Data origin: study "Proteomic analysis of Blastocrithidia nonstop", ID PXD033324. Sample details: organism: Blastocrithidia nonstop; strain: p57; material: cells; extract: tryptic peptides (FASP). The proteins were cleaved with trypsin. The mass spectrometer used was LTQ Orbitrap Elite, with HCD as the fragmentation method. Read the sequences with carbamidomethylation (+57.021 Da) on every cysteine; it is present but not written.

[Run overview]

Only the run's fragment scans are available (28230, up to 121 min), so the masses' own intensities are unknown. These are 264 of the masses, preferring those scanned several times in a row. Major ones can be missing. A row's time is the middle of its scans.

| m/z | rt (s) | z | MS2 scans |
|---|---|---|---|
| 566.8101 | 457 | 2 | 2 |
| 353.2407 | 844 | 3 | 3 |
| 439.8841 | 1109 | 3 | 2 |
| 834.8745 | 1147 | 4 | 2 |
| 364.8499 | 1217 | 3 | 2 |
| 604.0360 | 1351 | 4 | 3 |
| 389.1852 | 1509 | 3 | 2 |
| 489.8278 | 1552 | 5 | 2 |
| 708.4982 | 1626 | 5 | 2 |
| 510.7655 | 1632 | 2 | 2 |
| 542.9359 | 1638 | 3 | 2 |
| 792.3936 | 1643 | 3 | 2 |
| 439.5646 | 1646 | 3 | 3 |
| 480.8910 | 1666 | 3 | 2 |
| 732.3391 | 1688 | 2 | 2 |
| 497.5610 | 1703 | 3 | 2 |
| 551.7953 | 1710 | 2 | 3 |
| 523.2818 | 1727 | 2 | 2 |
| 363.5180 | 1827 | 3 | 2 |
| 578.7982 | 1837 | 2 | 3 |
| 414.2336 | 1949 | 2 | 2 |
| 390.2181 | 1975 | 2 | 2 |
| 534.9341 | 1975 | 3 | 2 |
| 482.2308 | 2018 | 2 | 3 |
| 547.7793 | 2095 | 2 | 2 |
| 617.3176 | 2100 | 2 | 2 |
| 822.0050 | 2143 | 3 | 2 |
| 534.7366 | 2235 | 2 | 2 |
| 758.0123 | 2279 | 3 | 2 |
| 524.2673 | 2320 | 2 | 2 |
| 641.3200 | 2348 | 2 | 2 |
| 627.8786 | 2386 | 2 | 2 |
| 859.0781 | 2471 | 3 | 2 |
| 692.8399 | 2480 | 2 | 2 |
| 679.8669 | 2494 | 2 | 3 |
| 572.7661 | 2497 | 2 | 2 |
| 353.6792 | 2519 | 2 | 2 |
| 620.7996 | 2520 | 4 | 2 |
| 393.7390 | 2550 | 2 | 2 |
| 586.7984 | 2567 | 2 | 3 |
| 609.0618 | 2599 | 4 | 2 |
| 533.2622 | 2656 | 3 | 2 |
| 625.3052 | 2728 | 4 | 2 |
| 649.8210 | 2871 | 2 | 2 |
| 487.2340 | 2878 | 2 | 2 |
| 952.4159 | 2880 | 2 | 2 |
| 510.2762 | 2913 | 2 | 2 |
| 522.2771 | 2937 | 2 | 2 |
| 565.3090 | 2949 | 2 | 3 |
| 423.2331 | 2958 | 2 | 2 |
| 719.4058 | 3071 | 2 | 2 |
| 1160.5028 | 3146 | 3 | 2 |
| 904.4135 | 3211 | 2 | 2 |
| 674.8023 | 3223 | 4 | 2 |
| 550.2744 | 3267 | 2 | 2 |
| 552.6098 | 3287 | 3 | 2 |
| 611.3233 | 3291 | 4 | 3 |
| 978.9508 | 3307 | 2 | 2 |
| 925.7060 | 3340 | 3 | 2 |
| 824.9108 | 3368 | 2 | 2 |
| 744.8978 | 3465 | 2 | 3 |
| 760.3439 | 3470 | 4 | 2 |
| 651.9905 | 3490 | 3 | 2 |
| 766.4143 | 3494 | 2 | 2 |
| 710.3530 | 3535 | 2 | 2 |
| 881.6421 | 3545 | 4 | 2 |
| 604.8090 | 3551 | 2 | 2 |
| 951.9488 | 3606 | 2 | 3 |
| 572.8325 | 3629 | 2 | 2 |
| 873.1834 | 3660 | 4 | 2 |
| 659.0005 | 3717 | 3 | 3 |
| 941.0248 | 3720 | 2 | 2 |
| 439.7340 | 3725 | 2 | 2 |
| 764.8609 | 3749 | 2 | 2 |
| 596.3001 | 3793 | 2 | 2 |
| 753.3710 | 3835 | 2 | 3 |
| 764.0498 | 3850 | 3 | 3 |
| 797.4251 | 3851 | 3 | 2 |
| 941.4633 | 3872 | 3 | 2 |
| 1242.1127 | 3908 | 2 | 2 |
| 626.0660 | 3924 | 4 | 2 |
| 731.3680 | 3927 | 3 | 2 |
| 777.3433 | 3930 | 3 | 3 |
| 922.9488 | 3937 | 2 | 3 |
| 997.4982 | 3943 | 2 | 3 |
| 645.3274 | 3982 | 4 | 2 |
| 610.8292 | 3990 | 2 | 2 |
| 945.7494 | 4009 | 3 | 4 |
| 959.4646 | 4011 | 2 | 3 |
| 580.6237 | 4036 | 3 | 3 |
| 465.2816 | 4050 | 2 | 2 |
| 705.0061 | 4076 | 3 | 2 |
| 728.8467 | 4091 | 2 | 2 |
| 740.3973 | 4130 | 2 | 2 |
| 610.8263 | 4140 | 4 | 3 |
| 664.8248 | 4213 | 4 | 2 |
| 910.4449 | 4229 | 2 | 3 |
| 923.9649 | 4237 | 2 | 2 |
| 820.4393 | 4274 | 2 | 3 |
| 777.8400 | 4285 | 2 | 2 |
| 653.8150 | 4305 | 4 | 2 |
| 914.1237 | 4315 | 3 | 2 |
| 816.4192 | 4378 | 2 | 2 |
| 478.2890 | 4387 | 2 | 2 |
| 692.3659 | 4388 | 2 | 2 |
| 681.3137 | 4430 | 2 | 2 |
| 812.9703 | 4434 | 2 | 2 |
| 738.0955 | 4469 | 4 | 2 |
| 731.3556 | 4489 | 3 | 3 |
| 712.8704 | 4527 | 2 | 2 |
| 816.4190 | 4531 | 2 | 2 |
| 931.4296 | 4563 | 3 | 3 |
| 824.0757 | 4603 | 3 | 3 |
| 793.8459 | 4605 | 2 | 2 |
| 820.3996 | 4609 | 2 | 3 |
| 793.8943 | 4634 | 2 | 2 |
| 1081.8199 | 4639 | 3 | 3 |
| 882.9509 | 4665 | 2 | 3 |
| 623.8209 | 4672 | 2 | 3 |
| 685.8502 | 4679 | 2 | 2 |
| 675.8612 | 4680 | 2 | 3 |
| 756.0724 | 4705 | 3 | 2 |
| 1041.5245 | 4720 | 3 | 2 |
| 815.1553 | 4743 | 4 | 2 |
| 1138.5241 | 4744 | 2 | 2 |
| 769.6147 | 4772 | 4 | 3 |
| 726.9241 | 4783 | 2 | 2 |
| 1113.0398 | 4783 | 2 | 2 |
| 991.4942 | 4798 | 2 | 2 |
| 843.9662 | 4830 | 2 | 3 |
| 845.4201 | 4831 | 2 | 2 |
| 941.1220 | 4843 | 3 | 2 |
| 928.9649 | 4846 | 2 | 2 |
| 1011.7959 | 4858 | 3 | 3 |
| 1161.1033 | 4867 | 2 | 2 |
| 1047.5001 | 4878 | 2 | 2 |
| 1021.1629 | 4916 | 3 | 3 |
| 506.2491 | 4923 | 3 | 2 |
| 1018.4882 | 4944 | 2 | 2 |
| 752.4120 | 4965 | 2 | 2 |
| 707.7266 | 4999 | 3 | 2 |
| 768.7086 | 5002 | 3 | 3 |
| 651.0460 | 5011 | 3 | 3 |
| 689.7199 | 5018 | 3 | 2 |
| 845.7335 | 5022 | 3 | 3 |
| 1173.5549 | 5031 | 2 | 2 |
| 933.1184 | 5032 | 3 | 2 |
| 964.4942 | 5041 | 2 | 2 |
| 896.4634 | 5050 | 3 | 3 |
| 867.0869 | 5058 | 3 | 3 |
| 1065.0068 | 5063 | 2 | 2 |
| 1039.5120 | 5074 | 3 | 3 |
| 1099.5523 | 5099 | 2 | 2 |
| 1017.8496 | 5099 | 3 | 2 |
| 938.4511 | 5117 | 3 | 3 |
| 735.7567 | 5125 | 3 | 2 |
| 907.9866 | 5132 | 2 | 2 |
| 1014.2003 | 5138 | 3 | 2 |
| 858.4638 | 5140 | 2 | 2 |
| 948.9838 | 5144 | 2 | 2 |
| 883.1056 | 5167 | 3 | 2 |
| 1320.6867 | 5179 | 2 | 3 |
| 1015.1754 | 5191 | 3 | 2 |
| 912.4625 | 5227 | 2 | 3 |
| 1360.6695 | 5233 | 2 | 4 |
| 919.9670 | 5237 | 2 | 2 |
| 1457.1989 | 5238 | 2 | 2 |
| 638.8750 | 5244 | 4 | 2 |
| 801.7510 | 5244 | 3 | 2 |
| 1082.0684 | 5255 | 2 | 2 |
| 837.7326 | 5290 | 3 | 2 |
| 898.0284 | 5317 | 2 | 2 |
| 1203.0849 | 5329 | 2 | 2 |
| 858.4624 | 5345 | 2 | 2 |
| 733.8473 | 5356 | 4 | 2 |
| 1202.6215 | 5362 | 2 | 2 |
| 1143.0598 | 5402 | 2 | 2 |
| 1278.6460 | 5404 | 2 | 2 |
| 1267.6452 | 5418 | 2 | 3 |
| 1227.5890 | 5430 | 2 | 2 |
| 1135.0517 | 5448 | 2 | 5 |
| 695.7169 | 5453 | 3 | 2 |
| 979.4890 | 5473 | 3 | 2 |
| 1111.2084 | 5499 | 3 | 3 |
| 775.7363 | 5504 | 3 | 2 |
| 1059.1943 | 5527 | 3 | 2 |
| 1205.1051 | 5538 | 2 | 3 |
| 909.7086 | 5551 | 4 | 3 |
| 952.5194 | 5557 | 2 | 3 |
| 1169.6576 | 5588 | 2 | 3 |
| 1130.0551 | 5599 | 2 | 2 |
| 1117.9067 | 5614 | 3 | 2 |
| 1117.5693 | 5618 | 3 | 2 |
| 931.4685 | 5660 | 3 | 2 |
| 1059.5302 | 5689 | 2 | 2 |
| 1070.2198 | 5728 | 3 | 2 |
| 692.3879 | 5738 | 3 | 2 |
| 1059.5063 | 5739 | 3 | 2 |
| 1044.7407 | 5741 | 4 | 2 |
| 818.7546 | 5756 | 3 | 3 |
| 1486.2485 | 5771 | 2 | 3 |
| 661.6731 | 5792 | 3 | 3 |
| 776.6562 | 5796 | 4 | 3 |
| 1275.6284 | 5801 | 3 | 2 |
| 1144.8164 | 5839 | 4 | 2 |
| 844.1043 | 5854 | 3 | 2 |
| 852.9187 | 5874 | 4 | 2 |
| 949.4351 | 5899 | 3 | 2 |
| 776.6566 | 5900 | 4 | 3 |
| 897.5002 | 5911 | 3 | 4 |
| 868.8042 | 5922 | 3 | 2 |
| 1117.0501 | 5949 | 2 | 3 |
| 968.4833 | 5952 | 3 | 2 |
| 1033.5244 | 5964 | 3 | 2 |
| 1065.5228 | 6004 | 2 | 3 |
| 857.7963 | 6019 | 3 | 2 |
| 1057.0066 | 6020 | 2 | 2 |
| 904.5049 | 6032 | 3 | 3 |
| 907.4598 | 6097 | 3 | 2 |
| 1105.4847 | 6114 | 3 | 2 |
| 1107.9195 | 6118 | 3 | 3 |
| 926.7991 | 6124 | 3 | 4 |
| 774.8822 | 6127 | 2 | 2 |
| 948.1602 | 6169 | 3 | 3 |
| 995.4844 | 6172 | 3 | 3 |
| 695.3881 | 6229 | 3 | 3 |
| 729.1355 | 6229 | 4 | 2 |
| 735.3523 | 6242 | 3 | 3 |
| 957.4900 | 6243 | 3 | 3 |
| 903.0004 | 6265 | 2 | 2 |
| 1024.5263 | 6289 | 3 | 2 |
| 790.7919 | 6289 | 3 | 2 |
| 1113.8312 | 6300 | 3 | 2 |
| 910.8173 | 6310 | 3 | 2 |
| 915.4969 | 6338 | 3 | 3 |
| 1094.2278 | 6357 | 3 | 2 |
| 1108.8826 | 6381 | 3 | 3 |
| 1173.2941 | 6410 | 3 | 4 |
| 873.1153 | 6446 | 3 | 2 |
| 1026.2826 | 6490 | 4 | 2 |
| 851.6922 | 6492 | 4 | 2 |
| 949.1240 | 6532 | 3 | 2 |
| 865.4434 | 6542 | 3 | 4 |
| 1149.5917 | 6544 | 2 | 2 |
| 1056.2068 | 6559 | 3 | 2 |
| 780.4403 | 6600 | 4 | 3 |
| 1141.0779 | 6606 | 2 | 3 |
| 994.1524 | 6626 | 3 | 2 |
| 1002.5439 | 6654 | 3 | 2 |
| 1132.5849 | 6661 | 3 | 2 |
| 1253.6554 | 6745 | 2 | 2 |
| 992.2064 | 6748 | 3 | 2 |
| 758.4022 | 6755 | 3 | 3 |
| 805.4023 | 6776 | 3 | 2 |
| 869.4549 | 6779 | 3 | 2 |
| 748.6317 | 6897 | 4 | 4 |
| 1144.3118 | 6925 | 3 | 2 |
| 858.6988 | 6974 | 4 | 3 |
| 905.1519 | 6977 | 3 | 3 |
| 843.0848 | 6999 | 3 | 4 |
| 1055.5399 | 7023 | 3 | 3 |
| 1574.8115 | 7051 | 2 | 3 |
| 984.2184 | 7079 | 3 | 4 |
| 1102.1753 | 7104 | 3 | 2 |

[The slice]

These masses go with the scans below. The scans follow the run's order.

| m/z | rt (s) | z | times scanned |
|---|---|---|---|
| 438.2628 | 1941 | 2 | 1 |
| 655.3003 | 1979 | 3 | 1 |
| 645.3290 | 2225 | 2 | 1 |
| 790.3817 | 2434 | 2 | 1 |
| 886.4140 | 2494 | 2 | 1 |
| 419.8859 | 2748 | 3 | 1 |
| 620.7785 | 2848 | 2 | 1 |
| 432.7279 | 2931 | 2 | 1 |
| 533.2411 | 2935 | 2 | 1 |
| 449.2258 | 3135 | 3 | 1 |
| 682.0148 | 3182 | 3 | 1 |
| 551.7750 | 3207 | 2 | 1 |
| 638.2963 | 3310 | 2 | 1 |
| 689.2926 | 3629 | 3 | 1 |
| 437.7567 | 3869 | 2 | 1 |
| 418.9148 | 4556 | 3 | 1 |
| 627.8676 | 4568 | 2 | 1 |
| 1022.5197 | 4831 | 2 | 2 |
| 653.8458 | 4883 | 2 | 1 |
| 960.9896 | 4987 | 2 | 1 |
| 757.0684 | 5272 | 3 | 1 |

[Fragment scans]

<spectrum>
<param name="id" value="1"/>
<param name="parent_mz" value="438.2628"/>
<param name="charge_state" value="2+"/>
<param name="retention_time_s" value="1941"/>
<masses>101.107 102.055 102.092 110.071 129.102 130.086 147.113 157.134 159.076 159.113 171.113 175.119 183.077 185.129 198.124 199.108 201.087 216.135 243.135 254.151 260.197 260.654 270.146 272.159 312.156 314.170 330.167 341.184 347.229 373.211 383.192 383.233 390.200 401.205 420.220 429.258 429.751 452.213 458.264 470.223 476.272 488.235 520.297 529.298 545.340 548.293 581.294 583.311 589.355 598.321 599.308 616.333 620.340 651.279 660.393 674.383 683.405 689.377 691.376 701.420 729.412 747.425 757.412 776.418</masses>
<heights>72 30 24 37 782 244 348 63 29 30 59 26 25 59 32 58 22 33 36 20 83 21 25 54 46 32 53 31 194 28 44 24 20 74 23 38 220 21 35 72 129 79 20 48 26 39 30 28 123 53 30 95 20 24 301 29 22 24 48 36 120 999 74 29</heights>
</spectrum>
Leading candidate: KSALESLK (firm)
Assigned peaks:
a1	101.11
imm(E)	102.06
y1-H2O	129.10
y1-NH3	130.09
y1	147.11
int. AL-CO	157.13
int. SA	159.08
int. AL	185.13
b2-H2O	198.12
b2-NH3	199.11
b2	216.14
int. LE	243.14
int. SAL-H2O	254.15
y2	260.20
b3-NH3	270.15
int. SAL	272.16
int. LES-H2O	312.16
int. ALE	314.17
int. LES	330.17
y3	347.23
b4-NH3	383.23
int. SALE	401.21
precursor-H2O^2	429.26
precursor-NH3^2	429.75
y4-H2O	458.26
y4	476.27
b5	529.30
y5	589.36
b6-H2O	598.32
b6-NH3	599.31
b6	616.33
y6	660.39
a7	701.42
b7	729.41
y7	747.43

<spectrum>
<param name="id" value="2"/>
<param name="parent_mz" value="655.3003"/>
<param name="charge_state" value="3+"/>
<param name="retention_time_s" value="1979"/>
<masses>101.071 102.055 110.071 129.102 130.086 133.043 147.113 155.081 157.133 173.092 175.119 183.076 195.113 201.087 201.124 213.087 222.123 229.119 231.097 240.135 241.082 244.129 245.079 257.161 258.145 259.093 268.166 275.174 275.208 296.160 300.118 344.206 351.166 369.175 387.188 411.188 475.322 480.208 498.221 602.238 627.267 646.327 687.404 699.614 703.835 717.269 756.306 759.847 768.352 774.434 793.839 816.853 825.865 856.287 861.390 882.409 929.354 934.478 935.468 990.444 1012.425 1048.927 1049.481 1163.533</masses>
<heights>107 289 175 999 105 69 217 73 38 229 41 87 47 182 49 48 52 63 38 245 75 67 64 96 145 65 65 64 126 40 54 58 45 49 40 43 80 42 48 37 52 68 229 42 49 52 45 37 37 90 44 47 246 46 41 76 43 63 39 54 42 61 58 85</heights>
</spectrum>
Leading candidate: unidentified

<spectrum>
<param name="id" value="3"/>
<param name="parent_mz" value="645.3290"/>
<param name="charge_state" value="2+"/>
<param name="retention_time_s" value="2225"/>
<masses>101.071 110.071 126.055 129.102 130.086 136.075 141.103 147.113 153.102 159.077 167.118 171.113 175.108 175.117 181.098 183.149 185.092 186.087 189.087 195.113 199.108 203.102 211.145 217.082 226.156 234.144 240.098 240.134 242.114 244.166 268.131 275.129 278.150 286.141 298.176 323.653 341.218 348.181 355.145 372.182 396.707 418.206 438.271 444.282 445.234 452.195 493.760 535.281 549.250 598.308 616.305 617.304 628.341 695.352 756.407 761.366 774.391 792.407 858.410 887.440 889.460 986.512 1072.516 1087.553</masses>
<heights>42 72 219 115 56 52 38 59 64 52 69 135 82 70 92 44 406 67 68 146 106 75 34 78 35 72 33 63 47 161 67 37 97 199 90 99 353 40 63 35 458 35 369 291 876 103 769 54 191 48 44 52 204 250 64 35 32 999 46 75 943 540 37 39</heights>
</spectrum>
Leading candidate: TTTPPPPCPPPK (firm)
Assigned peaks:
y1-H2O	129.10
y1-NH3	130.09
y1	147.11
int. PP-CO	167.12
int. TP-CO	171.11
a2	175.11
int. TP-H2O	181.10
b2-H2O	185.09
int. PP	195.11
int. TP	199.11
b2	203.10
y2-H2O	226.16
y2	244.17
b3-H2O	286.14
y3	341.22
y6^2	348.18
int. PPC	355.15
y7^2	396.71
y4	438.27
y8^2	445.23
int. PPPC	452.20
y9^2	493.76
y10-H2O^2	535.28
int. PPPPC	549.25
y6	695.35
y7	792.41
y8	889.46
y9	986.51
y10	1087.55

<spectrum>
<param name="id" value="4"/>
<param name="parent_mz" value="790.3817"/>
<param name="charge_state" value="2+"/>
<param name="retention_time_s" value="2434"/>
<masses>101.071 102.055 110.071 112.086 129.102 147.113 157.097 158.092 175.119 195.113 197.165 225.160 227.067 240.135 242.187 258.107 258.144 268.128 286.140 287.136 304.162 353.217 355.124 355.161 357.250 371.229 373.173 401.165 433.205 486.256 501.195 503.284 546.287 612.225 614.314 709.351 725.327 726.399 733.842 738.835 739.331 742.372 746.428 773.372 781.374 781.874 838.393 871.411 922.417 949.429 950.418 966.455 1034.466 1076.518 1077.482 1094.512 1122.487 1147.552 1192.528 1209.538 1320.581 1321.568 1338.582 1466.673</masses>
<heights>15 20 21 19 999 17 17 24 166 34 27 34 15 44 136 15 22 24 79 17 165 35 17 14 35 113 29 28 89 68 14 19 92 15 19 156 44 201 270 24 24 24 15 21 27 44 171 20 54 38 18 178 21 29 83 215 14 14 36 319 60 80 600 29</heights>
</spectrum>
Leading candidate: LKEDQQEYLEER (firm)
Assigned peaks:
imm(Q)	101.07
imm(E)	102.06
imm(R-NH3)	112.09
y1-NH3	158.09
y1	175.12
b2-NH3	225.16
int. KE-H2O	240.14
b2	242.19
int. QE	258.11
int. KE	258.14
y2-NH3	287.14
y2	304.16
b3-H2O	353.22
int. KED-H2O	355.16
b3	371.23
int. KED	373.17
y3	433.21
b4	486.26
int. EDQQ	501.20
y4	546.29
b5	614.31
y5	709.35
y11-NH3^2	725.33
y11^2	733.84
b6	742.37
precursor-H2O^2	781.37
precursor-NH3^2	781.87
y6	838.39
b7	871.41
y7-NH3	949.43
y7	966.46
y8-NH3	1077.48
y8	1094.51
y9	1209.54
y10-H2O	1320.58
y10	1338.58
y11	1466.67

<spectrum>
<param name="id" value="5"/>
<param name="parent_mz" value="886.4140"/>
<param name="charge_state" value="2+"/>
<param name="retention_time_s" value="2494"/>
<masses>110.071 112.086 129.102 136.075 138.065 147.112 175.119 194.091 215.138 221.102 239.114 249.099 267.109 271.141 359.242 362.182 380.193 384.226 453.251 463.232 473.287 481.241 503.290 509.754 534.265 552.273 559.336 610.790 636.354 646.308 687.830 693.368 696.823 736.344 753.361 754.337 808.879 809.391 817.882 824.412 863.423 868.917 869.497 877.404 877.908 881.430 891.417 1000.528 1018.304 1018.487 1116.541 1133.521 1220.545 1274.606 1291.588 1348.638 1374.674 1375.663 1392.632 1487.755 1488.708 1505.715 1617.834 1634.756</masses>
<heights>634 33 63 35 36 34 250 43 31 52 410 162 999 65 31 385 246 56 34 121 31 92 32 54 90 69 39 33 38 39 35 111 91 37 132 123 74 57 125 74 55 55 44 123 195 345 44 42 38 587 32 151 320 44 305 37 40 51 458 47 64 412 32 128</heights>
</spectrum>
Leading candidate: HELTASDHGMGYNAIR (firm)
Assigned peaks:
imm(H)	110.07
imm(R-NH3)	112.09
imm(Y)	136.08
y1	175.12
int. LT	215.14
a2	239.11
b2-H2O	249.10
b2	267.11
y3	359.24
b3-H2O	362.18
b3	380.19
b4-H2O	463.23
y4	473.29
b4	481.24
y9^2	509.75
b5-H2O	534.27
b5	552.27
y5	636.35
y6	693.37
y13^2	696.82
y14^2	753.36
b7	754.34
y15-H2O^2	808.88
y15^2	817.88
y7	824.41
precursor-H2O^2	877.40
precursor-NH3^2	877.91
y8	881.43
y9	1018.49
y10	1133.52
y11	1220.55
y12	1291.59
y13	1392.63
y14-NH3	1488.71
y14	1505.72
y15	1634.76

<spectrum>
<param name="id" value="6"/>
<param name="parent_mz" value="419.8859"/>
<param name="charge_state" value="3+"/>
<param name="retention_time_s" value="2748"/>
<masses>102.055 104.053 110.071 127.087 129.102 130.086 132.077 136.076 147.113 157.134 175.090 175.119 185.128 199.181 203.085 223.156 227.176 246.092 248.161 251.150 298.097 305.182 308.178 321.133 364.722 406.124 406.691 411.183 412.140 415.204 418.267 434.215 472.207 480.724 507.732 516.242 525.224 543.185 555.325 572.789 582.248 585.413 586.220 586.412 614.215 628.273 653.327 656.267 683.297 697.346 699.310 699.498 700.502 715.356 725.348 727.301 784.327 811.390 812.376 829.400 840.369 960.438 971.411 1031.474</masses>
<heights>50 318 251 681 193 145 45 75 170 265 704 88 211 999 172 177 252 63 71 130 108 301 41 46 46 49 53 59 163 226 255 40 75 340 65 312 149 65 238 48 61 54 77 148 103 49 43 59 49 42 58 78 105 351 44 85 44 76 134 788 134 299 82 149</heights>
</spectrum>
Leading candidate: LLAMNCHLGTK (firm)
Assigned peaks:
imm(M)	104.05
imm(H)	110.07
y1-H2O	129.10
y1-NH3	130.09
y1	147.11
int. LA-CO	157.13
int. AM-CO	175.09
int. LA	185.13
a2	199.18
int. AM	203.09
int. HL-CO	223.16
b2	227.18
int. MN	246.09
y2	248.16
int. HL	251.15
int. CH	298.10
y3	305.18
int. MNC	406.12
y7-NH3^2	406.69
int. CHL	411.18
int. NCH	412.14
y7^2	415.20
y4	418.27
y8-NH3^2	472.21
y8^2	480.72
y9-NH3^2	507.73
y9^2	516.24
int. NCHL	525.22
int. MNCH	543.19
y5	555.33
y10^2	572.79
y6-H2O	697.35
y6	715.36
y7-H2O	811.39
y7-NH3	812.38
y7	829.40
y8	960.44
y9	1031.47

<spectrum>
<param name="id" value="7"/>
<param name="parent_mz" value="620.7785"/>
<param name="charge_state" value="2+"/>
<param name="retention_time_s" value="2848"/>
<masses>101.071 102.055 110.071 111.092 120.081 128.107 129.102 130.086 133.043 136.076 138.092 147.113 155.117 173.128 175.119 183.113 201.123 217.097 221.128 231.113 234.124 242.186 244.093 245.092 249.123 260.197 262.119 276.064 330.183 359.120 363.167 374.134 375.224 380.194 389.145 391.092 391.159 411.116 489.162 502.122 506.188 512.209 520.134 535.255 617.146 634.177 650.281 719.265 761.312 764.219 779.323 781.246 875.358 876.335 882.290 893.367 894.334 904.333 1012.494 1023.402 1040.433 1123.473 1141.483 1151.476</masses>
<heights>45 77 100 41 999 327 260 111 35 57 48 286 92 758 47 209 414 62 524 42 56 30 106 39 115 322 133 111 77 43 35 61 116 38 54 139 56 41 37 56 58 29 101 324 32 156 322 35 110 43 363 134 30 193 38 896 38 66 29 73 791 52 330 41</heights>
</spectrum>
Leading candidate: VTFNEDCDIK (firm)
Assigned peaks:
imm(E)	102.06
imm(F)	120.08
y1-H2O	129.10
y1-NH3	130.09
imm(C(cam))	133.04
y1	147.11
a2	173.13
b2-H2O	183.11
b2	201.12
int. TF-CO	221.13
int. TF-H2O	231.11
int. FN-CO	234.12
y2-H2O	242.19
int. NE	244.09
int. TF	249.12
y2	260.20
int. FN	262.12
int. DC	276.06
b3-H2O	330.18
int. NED	359.12
int. TFN	363.17
y3	375.22
int. DCD	391.09
int. FNE	391.16
int. FNED	506.19
y8-NH3^2	512.21
int. EDCD	520.13
y4	535.26
y5	650.28
y6-H2O	761.31
y6	779.32
y7-H2O	875.36
y7-NH3	876.34
y7	893.37
y8-NH3	1023.40
y8	1040.43
y9-H2O	1123.47
y9	1141.48

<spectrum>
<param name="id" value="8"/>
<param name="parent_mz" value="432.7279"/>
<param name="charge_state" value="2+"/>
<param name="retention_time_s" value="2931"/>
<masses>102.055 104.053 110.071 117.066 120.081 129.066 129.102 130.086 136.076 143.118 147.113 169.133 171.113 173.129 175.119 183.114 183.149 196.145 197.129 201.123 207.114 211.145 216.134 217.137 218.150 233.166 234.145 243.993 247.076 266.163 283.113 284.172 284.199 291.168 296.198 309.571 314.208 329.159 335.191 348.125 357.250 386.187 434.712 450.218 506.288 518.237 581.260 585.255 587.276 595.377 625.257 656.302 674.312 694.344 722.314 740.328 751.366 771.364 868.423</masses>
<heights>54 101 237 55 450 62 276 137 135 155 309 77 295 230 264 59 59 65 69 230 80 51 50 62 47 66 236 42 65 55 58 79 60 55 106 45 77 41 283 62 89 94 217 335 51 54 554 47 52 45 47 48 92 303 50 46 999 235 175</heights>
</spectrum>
Leading candidate: LGLMDTSK (firm)
Assigned peaks:
imm(M)	104.05
y1-H2O	129.10
y1-NH3	130.09
a2	143.12
y1	147.11
b2	171.11
y2-H2O	216.13
y2	234.15
int. MD	247.08
b3	284.20
y3	335.19
int. MDT	348.13
y4	450.22
y5	581.26
y6	694.34
y7	751.37

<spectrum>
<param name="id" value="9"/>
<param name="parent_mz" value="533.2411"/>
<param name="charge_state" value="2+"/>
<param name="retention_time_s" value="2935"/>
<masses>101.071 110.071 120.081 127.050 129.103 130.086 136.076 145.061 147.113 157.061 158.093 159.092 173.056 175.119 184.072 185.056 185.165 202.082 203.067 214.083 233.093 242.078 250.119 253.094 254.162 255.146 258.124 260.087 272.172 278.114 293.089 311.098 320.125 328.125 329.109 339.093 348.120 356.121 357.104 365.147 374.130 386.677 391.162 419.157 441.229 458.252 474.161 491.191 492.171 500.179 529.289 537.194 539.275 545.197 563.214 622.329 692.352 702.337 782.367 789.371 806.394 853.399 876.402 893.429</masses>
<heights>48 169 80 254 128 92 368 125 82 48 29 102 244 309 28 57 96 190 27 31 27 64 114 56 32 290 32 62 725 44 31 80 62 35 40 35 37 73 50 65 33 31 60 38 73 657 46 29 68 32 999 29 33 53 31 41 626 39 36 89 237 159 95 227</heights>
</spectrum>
Leading candidate: GDSNYAWPR (firm)
Assigned peaks:
imm(Y)	136.08
a2	145.06
y1-NH3	158.09
imm(W)	159.09
b2	173.06
y1	175.12
int. SN-H2O	184.07
int. DS-H2O	185.06
int. SN	202.08
int. DS	203.07
b3-H2O	242.08
int. NY-CO	250.12
y2-H2O	254.16
y2-NH3	255.15
int. AW	258.12
b3	260.09
y2	272.17
int. NY	278.11
b4-H2O	356.12
b4-NH3	357.10
int. SNY	365.15
b4	374.13
y3-NH3	441.23
y3	458.25
y4	529.29
b5	537.19
y5	692.35
y6-NH3	789.37
y6	806.39
y7-NH3	876.40
y7	893.43

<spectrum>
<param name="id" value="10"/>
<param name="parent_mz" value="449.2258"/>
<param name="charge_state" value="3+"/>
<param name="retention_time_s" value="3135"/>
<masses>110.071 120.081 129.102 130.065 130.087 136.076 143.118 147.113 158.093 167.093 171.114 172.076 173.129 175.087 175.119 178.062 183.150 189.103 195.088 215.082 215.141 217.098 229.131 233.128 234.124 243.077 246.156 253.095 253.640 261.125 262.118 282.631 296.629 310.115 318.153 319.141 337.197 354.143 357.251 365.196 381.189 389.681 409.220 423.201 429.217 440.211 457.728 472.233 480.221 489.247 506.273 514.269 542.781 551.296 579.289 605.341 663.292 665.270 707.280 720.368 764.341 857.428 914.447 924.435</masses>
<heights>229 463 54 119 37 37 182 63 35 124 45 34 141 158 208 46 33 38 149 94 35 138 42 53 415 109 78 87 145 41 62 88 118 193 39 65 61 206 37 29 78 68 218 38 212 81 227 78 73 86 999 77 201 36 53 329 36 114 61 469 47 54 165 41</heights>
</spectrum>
Leading candidate: NFGIGHDVPYAR (firm)
Assigned peaks:
imm(H)	110.07
imm(F)	120.08
imm(Y)	136.08
int. GI-CO	143.12
y1-NH3	158.09
int. GH-CO	167.09
int. GI	171.11
y1	175.12
int. GH	195.09
y2-NH3	229.13
int. PY-CO	233.13
a2	234.12
y2	246.16
int. HD	253.10
y4^2	253.64
int. PY	261.13
b2	262.12
int. GHD	310.12
b3	319.14
int. GIGH	365.20
y3	409.22
int. IGHD	423.20
y7^2	429.22
y8^2	457.73
b5	489.25
y4	506.27
y9^2	514.27
y10^2	542.78
y5	605.34
y6	720.37
y7	857.43
y8	914.45

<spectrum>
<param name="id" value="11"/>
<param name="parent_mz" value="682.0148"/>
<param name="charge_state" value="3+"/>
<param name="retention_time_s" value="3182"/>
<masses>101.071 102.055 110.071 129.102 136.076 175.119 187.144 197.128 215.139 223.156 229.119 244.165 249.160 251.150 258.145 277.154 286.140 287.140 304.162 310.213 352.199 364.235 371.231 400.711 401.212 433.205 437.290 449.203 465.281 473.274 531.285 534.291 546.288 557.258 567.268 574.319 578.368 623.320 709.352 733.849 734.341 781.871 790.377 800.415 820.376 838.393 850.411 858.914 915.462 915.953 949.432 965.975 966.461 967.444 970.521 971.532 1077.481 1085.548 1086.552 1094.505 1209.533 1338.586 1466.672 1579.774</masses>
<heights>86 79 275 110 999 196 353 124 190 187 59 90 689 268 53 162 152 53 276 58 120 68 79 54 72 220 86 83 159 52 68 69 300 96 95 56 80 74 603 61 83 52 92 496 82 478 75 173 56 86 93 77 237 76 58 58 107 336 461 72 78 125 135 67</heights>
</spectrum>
Against scan 4, this peptide measures about 464.27 Da heavier. Recurring here: scan 4's y5, y6, y7, y8, y9, y10, y11 and y11^2.
Leading candidate: ITLHLKEDQQEYLEER (firm)
Assigned peaks:
imm(Q)	101.07
imm(E)	102.06
imm(H)	110.07
imm(Y)	136.08
y1	175.12
a2	187.14
b2-H2O	197.13
b2	215.14
int. LH-CO	223.16
int. YL-CO	249.16
int. LH	251.15
int. KE	258.15
int. YL	277.15
y2-NH3	287.14
y2	304.16
b3-H2O	310.21
int. TLH	352.20
int. LHL	364.24
int. LKE	371.23
y3	433.21
a4	437.29
b4	465.28
b9-NH3^2	531.29
y4	546.29
b5	578.37
y5	709.35
y11^2	733.85
y12-NH3^2	781.87
y12^2	790.38
y6-H2O	820.38
y6	838.39
y13-NH3^2	850.41
y13^2	858.91
y14^2	915.46
y7-NH3	949.43
y15^2	965.98
y7	966.46
y8-NH3	1077.48
y8	1094.51
y9	1209.53
y10	1338.59
y11	1466.67
y12	1579.77

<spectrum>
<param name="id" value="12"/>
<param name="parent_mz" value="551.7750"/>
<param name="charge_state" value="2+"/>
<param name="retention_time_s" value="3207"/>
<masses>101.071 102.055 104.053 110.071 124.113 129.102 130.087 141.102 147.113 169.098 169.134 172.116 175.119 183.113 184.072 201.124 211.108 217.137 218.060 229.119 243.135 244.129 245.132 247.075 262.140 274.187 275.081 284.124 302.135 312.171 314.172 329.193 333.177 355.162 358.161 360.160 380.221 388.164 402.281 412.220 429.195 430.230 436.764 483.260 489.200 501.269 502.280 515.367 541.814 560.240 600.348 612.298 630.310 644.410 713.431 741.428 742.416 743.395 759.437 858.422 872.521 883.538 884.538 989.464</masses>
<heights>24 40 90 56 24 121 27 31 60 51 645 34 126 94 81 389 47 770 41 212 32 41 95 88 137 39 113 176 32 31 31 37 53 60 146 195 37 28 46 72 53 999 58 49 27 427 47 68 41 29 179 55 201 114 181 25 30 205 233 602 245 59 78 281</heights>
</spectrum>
Leading candidate: IMDLEAPADK (firm)
Assigned peaks:
imm(E)	102.06
imm(M)	104.05
y1-H2O	129.10
y1-NH3	130.09
int. AP-CO	141.10
y1	147.11
int. AP	169.10
int. DL-CO	201.12
a2	217.14
int. DL	229.12
int. LE	243.14
y2-H2O	244.13
b2	245.13
int. MD	247.08
y2	262.14
int. PAD	284.12
int. LEA	314.17
y3	333.18
int. APAD	355.16
int. DLE	358.16
b3	360.16
y4-H2O	412.22
y4	430.23
y5-H2O	483.26
int. MDLE	489.20
y5	501.27
y6-H2O	612.30
y6	630.31
y7	743.40
y8	858.42
y9	989.46

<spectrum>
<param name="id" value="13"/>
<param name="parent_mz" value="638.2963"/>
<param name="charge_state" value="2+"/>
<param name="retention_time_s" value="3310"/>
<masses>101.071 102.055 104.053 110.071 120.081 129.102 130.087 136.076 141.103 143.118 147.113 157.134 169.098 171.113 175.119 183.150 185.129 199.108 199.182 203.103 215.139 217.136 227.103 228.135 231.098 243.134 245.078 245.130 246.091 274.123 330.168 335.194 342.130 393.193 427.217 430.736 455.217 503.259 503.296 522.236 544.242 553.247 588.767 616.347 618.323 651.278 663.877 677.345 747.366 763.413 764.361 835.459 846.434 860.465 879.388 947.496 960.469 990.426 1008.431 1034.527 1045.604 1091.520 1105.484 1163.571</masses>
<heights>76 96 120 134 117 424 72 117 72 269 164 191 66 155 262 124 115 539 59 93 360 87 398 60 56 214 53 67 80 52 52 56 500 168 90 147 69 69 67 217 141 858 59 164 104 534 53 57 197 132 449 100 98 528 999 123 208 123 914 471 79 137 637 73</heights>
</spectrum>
Leading candidate: VAPEDIEESMR (firm)
Assigned peaks:
imm(E)	102.06
imm(M)	104.05
int. AP-CO	141.10
a2	143.12
int. AP	169.10
b2	171.11
y1	175.12
int. PE-CO	199.11
int. PE	227.10
int. ED	245.08
int. PED	342.13
y3	393.19
int. PEDI	455.22
y4	522.24
y9-H2O^2	544.24
y9^2	553.25
y10^2	588.77
y5	651.28
y6	764.36
y7	879.39
y8-H2O	990.43
y8	1008.43
y9	1105.48
Another precursor seems to contribute: LESSPFIEQAR (2+, m/z 638.83): b2 243.13, b3 330.17, y4 503.26, y6 763.41, y7 860.47, y8 947.50, y9 1034.53, y10 1163.57

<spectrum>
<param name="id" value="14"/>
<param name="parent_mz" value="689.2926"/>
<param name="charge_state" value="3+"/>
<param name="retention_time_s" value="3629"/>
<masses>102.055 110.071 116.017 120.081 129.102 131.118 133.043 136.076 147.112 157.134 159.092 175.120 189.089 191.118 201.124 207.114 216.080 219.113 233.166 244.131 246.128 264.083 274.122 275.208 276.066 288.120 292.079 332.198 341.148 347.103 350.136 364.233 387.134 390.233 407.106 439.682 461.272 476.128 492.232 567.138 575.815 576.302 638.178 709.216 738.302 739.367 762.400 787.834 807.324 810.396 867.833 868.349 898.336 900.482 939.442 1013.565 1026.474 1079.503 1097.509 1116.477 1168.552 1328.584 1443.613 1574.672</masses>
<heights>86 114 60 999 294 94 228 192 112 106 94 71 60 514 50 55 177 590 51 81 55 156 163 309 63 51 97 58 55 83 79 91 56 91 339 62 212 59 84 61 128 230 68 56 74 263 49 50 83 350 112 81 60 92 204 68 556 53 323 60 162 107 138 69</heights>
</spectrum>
Leading candidate: FAICMDCAASEAYDADKK (firm)
Assigned peaks:
imm(E)	102.06
imm(F)	120.08
y1-H2O	129.10
imm(C(cam))	133.04
imm(Y)	136.08
y1	147.11
a2	191.12
b2	219.11
int. DK	244.13
int. IC-CO	246.13
int. CM-CO	264.08
int. IC	274.12
y2	275.21
int. DC	276.07
int. ASE	288.12
int. CM	292.08
b3	332.20
int. DCA	347.10
int. AYD	350.14
y3	390.23
int. CMD	407.11
y4	461.27
b4	492.23
int. CMDC	567.14
y5	576.30
b6	738.30
y6	739.37
y14^2	787.83
y7	810.40
y15^2	867.83
b7	898.34
y8	939.44
y9	1026.47
y10-H2O	1079.50
y10	1097.51
y11	1168.55
y12	1328.58
y13	1443.61
y14	1574.67

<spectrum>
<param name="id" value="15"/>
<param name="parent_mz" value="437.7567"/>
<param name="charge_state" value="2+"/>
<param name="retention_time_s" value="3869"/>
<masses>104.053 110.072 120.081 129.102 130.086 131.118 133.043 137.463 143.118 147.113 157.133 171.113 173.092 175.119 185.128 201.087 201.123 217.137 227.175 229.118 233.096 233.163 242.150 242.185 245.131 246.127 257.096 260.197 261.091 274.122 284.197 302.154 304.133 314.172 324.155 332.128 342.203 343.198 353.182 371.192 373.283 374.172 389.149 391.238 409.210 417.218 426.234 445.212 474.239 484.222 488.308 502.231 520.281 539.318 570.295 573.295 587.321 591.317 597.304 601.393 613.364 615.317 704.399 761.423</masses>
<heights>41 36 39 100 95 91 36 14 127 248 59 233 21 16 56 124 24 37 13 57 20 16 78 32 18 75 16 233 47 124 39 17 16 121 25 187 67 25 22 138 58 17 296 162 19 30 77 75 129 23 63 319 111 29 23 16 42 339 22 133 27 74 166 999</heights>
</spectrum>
Leading candidate: ICLDIIK (fair); ICLDILK (speculative)
These differ only by I and L, which have the same mass.
Assigned peaks for the first candidate:
y1-H2O	129.10
y1-NH3	130.09
imm(C(cam))	133.04
y1	147.11
int. LD-CO	201.12
int. II	227.18
int. LD	229.12
y2-H2O	242.19
a2	246.13
y2	260.20
b2	274.12
int. LDI	342.20
y3	373.28
int. CLD	389.15
a4	474.24
b4-H2O	484.22
y4	488.31
b4	502.23
a5	587.32
b5-H2O	597.30
y5	601.39
b5	615.32
y6	761.42

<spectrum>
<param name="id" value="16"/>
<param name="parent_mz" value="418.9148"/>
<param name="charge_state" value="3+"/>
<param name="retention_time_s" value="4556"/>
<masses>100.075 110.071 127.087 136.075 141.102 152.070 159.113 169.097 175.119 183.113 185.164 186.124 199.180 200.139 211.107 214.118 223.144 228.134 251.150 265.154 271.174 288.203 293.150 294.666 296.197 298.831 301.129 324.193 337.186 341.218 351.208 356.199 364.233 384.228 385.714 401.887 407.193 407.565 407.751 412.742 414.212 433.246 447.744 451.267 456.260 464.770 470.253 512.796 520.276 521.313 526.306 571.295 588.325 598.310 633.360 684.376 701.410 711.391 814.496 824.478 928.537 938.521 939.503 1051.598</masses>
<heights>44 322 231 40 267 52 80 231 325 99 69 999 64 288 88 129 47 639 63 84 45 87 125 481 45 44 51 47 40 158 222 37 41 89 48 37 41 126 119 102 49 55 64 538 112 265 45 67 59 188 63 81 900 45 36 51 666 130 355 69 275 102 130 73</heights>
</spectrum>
Leading candidate: NVLNLLHYLR (firm)
Assigned peaks:
imm(H)	110.07
imm(Y)	136.08
y1	175.12
a2	186.12
int. LN-CO	200.14
b2	214.12
int. LN	228.13
int. LH	251.15
y2-NH3	271.17
y2	288.20
y4^2	294.67
int. HY	301.13
int. LNL	341.22
y5^2	351.21
int. LLH	364.23
y6^2	407.75
int. LHY	414.21
y3	451.27
y7-NH3^2	456.26
y7^2	464.77
y8-NH3^2	512.80
y8^2	521.31
y4-NH3	571.30
y4	588.33
y5	701.41
y6	814.50
y7	928.54

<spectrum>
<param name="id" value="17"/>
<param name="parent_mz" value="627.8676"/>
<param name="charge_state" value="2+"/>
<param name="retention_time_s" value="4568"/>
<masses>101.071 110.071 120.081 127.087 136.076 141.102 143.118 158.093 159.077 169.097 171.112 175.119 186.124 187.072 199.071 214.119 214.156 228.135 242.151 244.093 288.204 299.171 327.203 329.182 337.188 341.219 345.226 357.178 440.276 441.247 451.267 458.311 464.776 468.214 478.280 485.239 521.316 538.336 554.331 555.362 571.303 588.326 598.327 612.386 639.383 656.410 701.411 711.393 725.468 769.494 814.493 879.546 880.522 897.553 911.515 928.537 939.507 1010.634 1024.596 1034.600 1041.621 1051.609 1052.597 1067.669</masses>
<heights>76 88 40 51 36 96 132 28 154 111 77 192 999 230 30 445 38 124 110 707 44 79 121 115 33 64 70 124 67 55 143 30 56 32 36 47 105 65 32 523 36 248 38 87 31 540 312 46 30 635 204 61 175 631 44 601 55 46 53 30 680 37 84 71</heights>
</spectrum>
The same neutral mass as scan 16, in a different charge state and at about the same time. The peaks in common include that scan's y2, y3, y4, y5, y6, y7, y7^2 and y8^2.
Leading candidate: NVLNLLHYLR (firm)
Assigned peaks:
imm(H)	110.07
imm(Y)	136.08
y1-NH3	158.09
y1	175.12
a2	186.12
b2	214.12
int. LN	228.14
y2	288.20
b3	327.20
int. LNL	341.22
b4	441.25
y3	451.27
y7^2	464.78
int. NLLH	478.28
y8^2	521.32
b5	554.33
y4-NH3	571.30
y4	588.33
y5	701.41
y6	814.49
y7-NH3	911.52
y7	928.54
y8-NH3	1024.60
y8	1041.62

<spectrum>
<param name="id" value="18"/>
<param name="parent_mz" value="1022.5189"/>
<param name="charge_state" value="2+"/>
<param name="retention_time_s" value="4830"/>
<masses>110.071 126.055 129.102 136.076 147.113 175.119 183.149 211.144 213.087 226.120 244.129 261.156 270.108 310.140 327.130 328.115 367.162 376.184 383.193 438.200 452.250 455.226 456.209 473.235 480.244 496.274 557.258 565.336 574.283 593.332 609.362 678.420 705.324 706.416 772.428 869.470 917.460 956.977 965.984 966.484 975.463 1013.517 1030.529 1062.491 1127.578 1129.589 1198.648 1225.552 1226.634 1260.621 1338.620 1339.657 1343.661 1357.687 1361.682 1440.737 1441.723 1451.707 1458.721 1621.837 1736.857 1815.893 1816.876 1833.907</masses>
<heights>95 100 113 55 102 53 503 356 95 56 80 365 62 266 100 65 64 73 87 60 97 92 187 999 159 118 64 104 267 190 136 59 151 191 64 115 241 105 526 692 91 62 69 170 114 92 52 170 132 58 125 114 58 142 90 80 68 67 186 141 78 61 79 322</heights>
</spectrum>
Leading candidate: IPPN[Deamidated]GLLLYSGNVMTPDNK (firm)
Assigned peaks:
y1-H2O	129.10
imm(Y)	136.08
y1	147.11
a2	183.15
b2	211.14
int. PN[Deamidated]	213.09
y2-NH3	244.13
y2	261.16
int. PN[Deamidated]G	270.11
int. PPN[Deamidated]	310.14
int. PDN	327.13
int. PPN[Deamidated]G	367.16
y3	376.18
int. PN[Deamidated]GL	383.19
a5	452.25
y4-H2O	455.23
y4-NH3	456.21
y4	473.24
b5	480.24
int. PN[Deamidated]GLL	496.27
y5-NH3	557.26
a6	565.34
y5	574.28
b6	593.33
int. PN[Deamidated]GLLL	609.36
a7	678.42
y6	705.32
b7	706.42
y17^2	917.46
y18-H2O^2	956.98
y18^2	965.98
y18^2 isotope	966.48
y9	975.46
precursor-H2O^2	1013.52
y10	1062.49
y11	1225.55
y15	1621.84
y16	1736.86
y17-H2O	1815.89
y17-NH3	1816.88
y17	1833.91

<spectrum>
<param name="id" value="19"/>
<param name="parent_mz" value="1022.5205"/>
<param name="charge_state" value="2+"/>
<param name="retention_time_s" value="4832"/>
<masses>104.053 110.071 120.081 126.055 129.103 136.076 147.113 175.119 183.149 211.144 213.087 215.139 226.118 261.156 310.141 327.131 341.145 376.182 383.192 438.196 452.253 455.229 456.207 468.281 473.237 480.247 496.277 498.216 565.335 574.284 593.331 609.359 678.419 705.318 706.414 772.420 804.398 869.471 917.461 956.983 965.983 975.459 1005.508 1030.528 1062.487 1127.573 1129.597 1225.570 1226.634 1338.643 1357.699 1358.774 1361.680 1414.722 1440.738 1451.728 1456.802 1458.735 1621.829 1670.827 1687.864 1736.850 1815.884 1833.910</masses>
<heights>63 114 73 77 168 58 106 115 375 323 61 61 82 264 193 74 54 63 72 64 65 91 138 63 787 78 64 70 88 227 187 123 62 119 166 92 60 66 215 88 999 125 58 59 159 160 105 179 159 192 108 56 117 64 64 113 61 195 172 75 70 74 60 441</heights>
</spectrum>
The same precursor as scan 18 and at about the same time. Recurring here: that scan's y9, y10, y11, y15, y16, y17, y17^2 and y18^2.
Leading candidate: IPPN[Deamidated]GLLLYSGNVMTPDNK (firm)
Assigned peaks:
imm(M)	104.05
y1-H2O	129.10
imm(Y)	136.08
y1	147.11
a2	183.15
b2	211.14
int. PN[Deamidated]	213.09
y2	261.16
int. PPN[Deamidated]	310.14
int. PDN	327.13
y3	376.18
int. PN[Deamidated]GL	383.19
a5	452.25
y4-H2O	455.23
y4-NH3	456.21
y4	473.24
b5	480.25
int. PN[Deamidated]GLL	496.28
a6	565.34
y5	574.28
b6	593.33
int. PN[Deamidated]GLLL	609.36
a7	678.42
y6	705.32
b7	706.41
y7	804.40
y17^2	917.46
y18-H2O^2	956.98
y18^2	965.98
y9	975.46
y10	1062.49
y11	1225.57
y12	1338.64
y13	1451.73
y15	1621.83
y16	1736.85
y17-H2O	1815.88
y17	1833.91

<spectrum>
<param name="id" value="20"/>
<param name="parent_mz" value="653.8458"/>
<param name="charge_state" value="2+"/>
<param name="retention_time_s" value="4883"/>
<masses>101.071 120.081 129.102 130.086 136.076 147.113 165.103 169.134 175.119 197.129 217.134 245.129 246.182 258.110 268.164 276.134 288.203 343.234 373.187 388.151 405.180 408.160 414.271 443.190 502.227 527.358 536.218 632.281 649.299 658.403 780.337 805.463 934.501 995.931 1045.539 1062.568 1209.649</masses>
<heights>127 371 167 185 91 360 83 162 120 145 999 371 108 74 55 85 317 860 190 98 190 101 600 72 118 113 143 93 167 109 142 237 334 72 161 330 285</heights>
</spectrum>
Leading candidate: PFQEFMIAPVK (firm)
Assigned peaks:
imm(Q)	101.07
imm(F)	120.08
y1-H2O	129.10
y1-NH3	130.09
y1	147.11
int. PV-CO	169.13
int. PV	197.13
a2	217.13
b2	245.13
y2	246.18
int. QE	258.11
int. APV	268.16
int. FQ	276.13
y3	343.23
b3	373.19
int. FQE	405.18
int. EFM	408.16
y4	414.27
b4	502.23
y5	527.36
int. QEFM	536.22
b5-NH3	632.28
b5	649.30
y6	658.40
b6	780.34
y7	805.46
y8	934.50
y9-NH3	1045.54
y9	1062.57
y10	1209.65

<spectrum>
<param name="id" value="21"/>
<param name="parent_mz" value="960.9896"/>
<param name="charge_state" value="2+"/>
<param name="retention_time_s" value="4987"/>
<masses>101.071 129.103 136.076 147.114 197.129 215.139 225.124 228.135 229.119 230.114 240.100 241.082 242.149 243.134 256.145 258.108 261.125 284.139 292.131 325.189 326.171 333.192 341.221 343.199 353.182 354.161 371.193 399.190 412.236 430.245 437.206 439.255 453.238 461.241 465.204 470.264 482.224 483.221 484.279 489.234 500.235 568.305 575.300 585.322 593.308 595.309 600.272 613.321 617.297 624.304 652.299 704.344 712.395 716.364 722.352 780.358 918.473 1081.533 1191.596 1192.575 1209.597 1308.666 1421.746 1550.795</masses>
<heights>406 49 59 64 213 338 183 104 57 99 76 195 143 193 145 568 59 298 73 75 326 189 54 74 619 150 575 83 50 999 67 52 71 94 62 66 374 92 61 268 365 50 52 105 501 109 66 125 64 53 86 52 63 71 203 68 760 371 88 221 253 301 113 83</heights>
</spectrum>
Leading candidate: ELQELVQYPVEYPWK (firm)
Assigned peaks:
imm(Q)	101.07
y1-H2O	129.10
imm(Y)	136.08
y1	147.11
int. PV	197.13
a2	215.14
b2-H2O	225.12
int. VQ	228.14
int. VE	229.12
int. QE-CO	230.11
int. QE-H2O	240.10
int. LQ	242.15
b2	243.13
int. PW-CO	256.15
int. QE	258.11
int. YP	261.13
int. PW	284.14
int. QY	292.13
int. PVE	326.17
y2	333.19
int. LVQ	341.22
a3	343.20
b3-H2O	353.18
b3	371.19
y3-H2O	412.24
y3	430.25
int. QELV	470.26
b4-H2O	482.22
int. LQEL	484.28
int. YPVE	489.23
b4	500.24
y4-H2O	575.30
a5	585.32
y4	593.31
b5-H2O	595.31
b5	613.32
y5-H2O	704.34
b6	712.40
y5	722.35
y7	918.47
y8	1081.53
y9-NH3	1192.58
y9	1209.60
y10	1308.67
y11	1421.75
y12	1550.80

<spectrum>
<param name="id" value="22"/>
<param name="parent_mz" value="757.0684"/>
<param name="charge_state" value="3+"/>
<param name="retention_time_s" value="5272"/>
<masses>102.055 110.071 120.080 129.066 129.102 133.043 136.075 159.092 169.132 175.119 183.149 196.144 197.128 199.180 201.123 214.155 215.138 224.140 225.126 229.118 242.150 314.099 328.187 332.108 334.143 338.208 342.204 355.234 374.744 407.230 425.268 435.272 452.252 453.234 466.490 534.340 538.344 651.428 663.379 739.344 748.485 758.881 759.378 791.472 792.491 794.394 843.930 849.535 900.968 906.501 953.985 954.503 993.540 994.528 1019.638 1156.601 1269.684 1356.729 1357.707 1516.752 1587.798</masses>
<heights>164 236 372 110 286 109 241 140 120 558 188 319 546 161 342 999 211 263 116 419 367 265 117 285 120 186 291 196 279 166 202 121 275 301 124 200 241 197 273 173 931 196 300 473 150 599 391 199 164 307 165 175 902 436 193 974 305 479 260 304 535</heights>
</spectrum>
Leading candidate: QLLDIVACSLYSDKEVFIR (firm)
Assigned peaks:
imm(E)	102.06
imm(F)	120.08
imm(C(cam))	133.04
imm(Y)	136.08
y1	175.12
int. SL	201.12
a2	214.16
b2-H2O	224.14
b2-NH3	225.13
int. LD	229.12
b2	242.15
int. DIV	328.19
b3-NH3	338.21
int. LLD	342.20
b3	355.23
y3	435.27
b4-H2O	452.25
b4-NH3	453.23
y4	534.34
y5	663.38
y12^2	758.88
y12^2 isotope	759.38
y6	791.47
y13^2	794.39
y14^2	843.93
y7	906.50
y8	993.54
y9	1156.60
y10	1269.68
y11	1356.73
y12	1516.75
y13	1587.80

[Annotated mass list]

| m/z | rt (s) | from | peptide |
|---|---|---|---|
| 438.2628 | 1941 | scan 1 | KSALESLK |
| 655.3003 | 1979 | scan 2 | unknown |
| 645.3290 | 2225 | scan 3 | TTTPPPPCPPPK |
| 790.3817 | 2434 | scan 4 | LKEDQQEYLEER |
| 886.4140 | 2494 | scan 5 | HELTASDHGMGYNAIR |
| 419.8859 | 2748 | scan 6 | LLAMNCHLGTK |
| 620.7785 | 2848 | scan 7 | VTFNEDCDIK |
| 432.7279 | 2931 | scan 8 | LGLMDTSK |
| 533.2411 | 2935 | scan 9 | GDSNYAWPR |
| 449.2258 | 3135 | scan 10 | NFGIGHDVPYAR |
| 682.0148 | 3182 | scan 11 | ITLHLKEDQQEYLEER |
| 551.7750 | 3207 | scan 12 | IMDLEAPADK |
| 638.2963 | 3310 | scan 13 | VAPEDIEESMR |
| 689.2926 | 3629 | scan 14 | FAICMDCAASEAYDADKK |
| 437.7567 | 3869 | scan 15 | ICLDIIK (I or L uncertain) |
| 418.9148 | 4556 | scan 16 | NVLNLLHYLR |
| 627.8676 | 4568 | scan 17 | NVLNLLHYLR |
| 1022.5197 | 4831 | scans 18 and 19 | IPPN[Deamidated]GLLLYSGNVMTPDNK |
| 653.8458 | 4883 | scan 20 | PFQEFMIAPVK |
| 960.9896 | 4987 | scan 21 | ELQELVQYPVEYPWK |
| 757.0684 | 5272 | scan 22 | QLLDIVACSLYSDKEVFIR |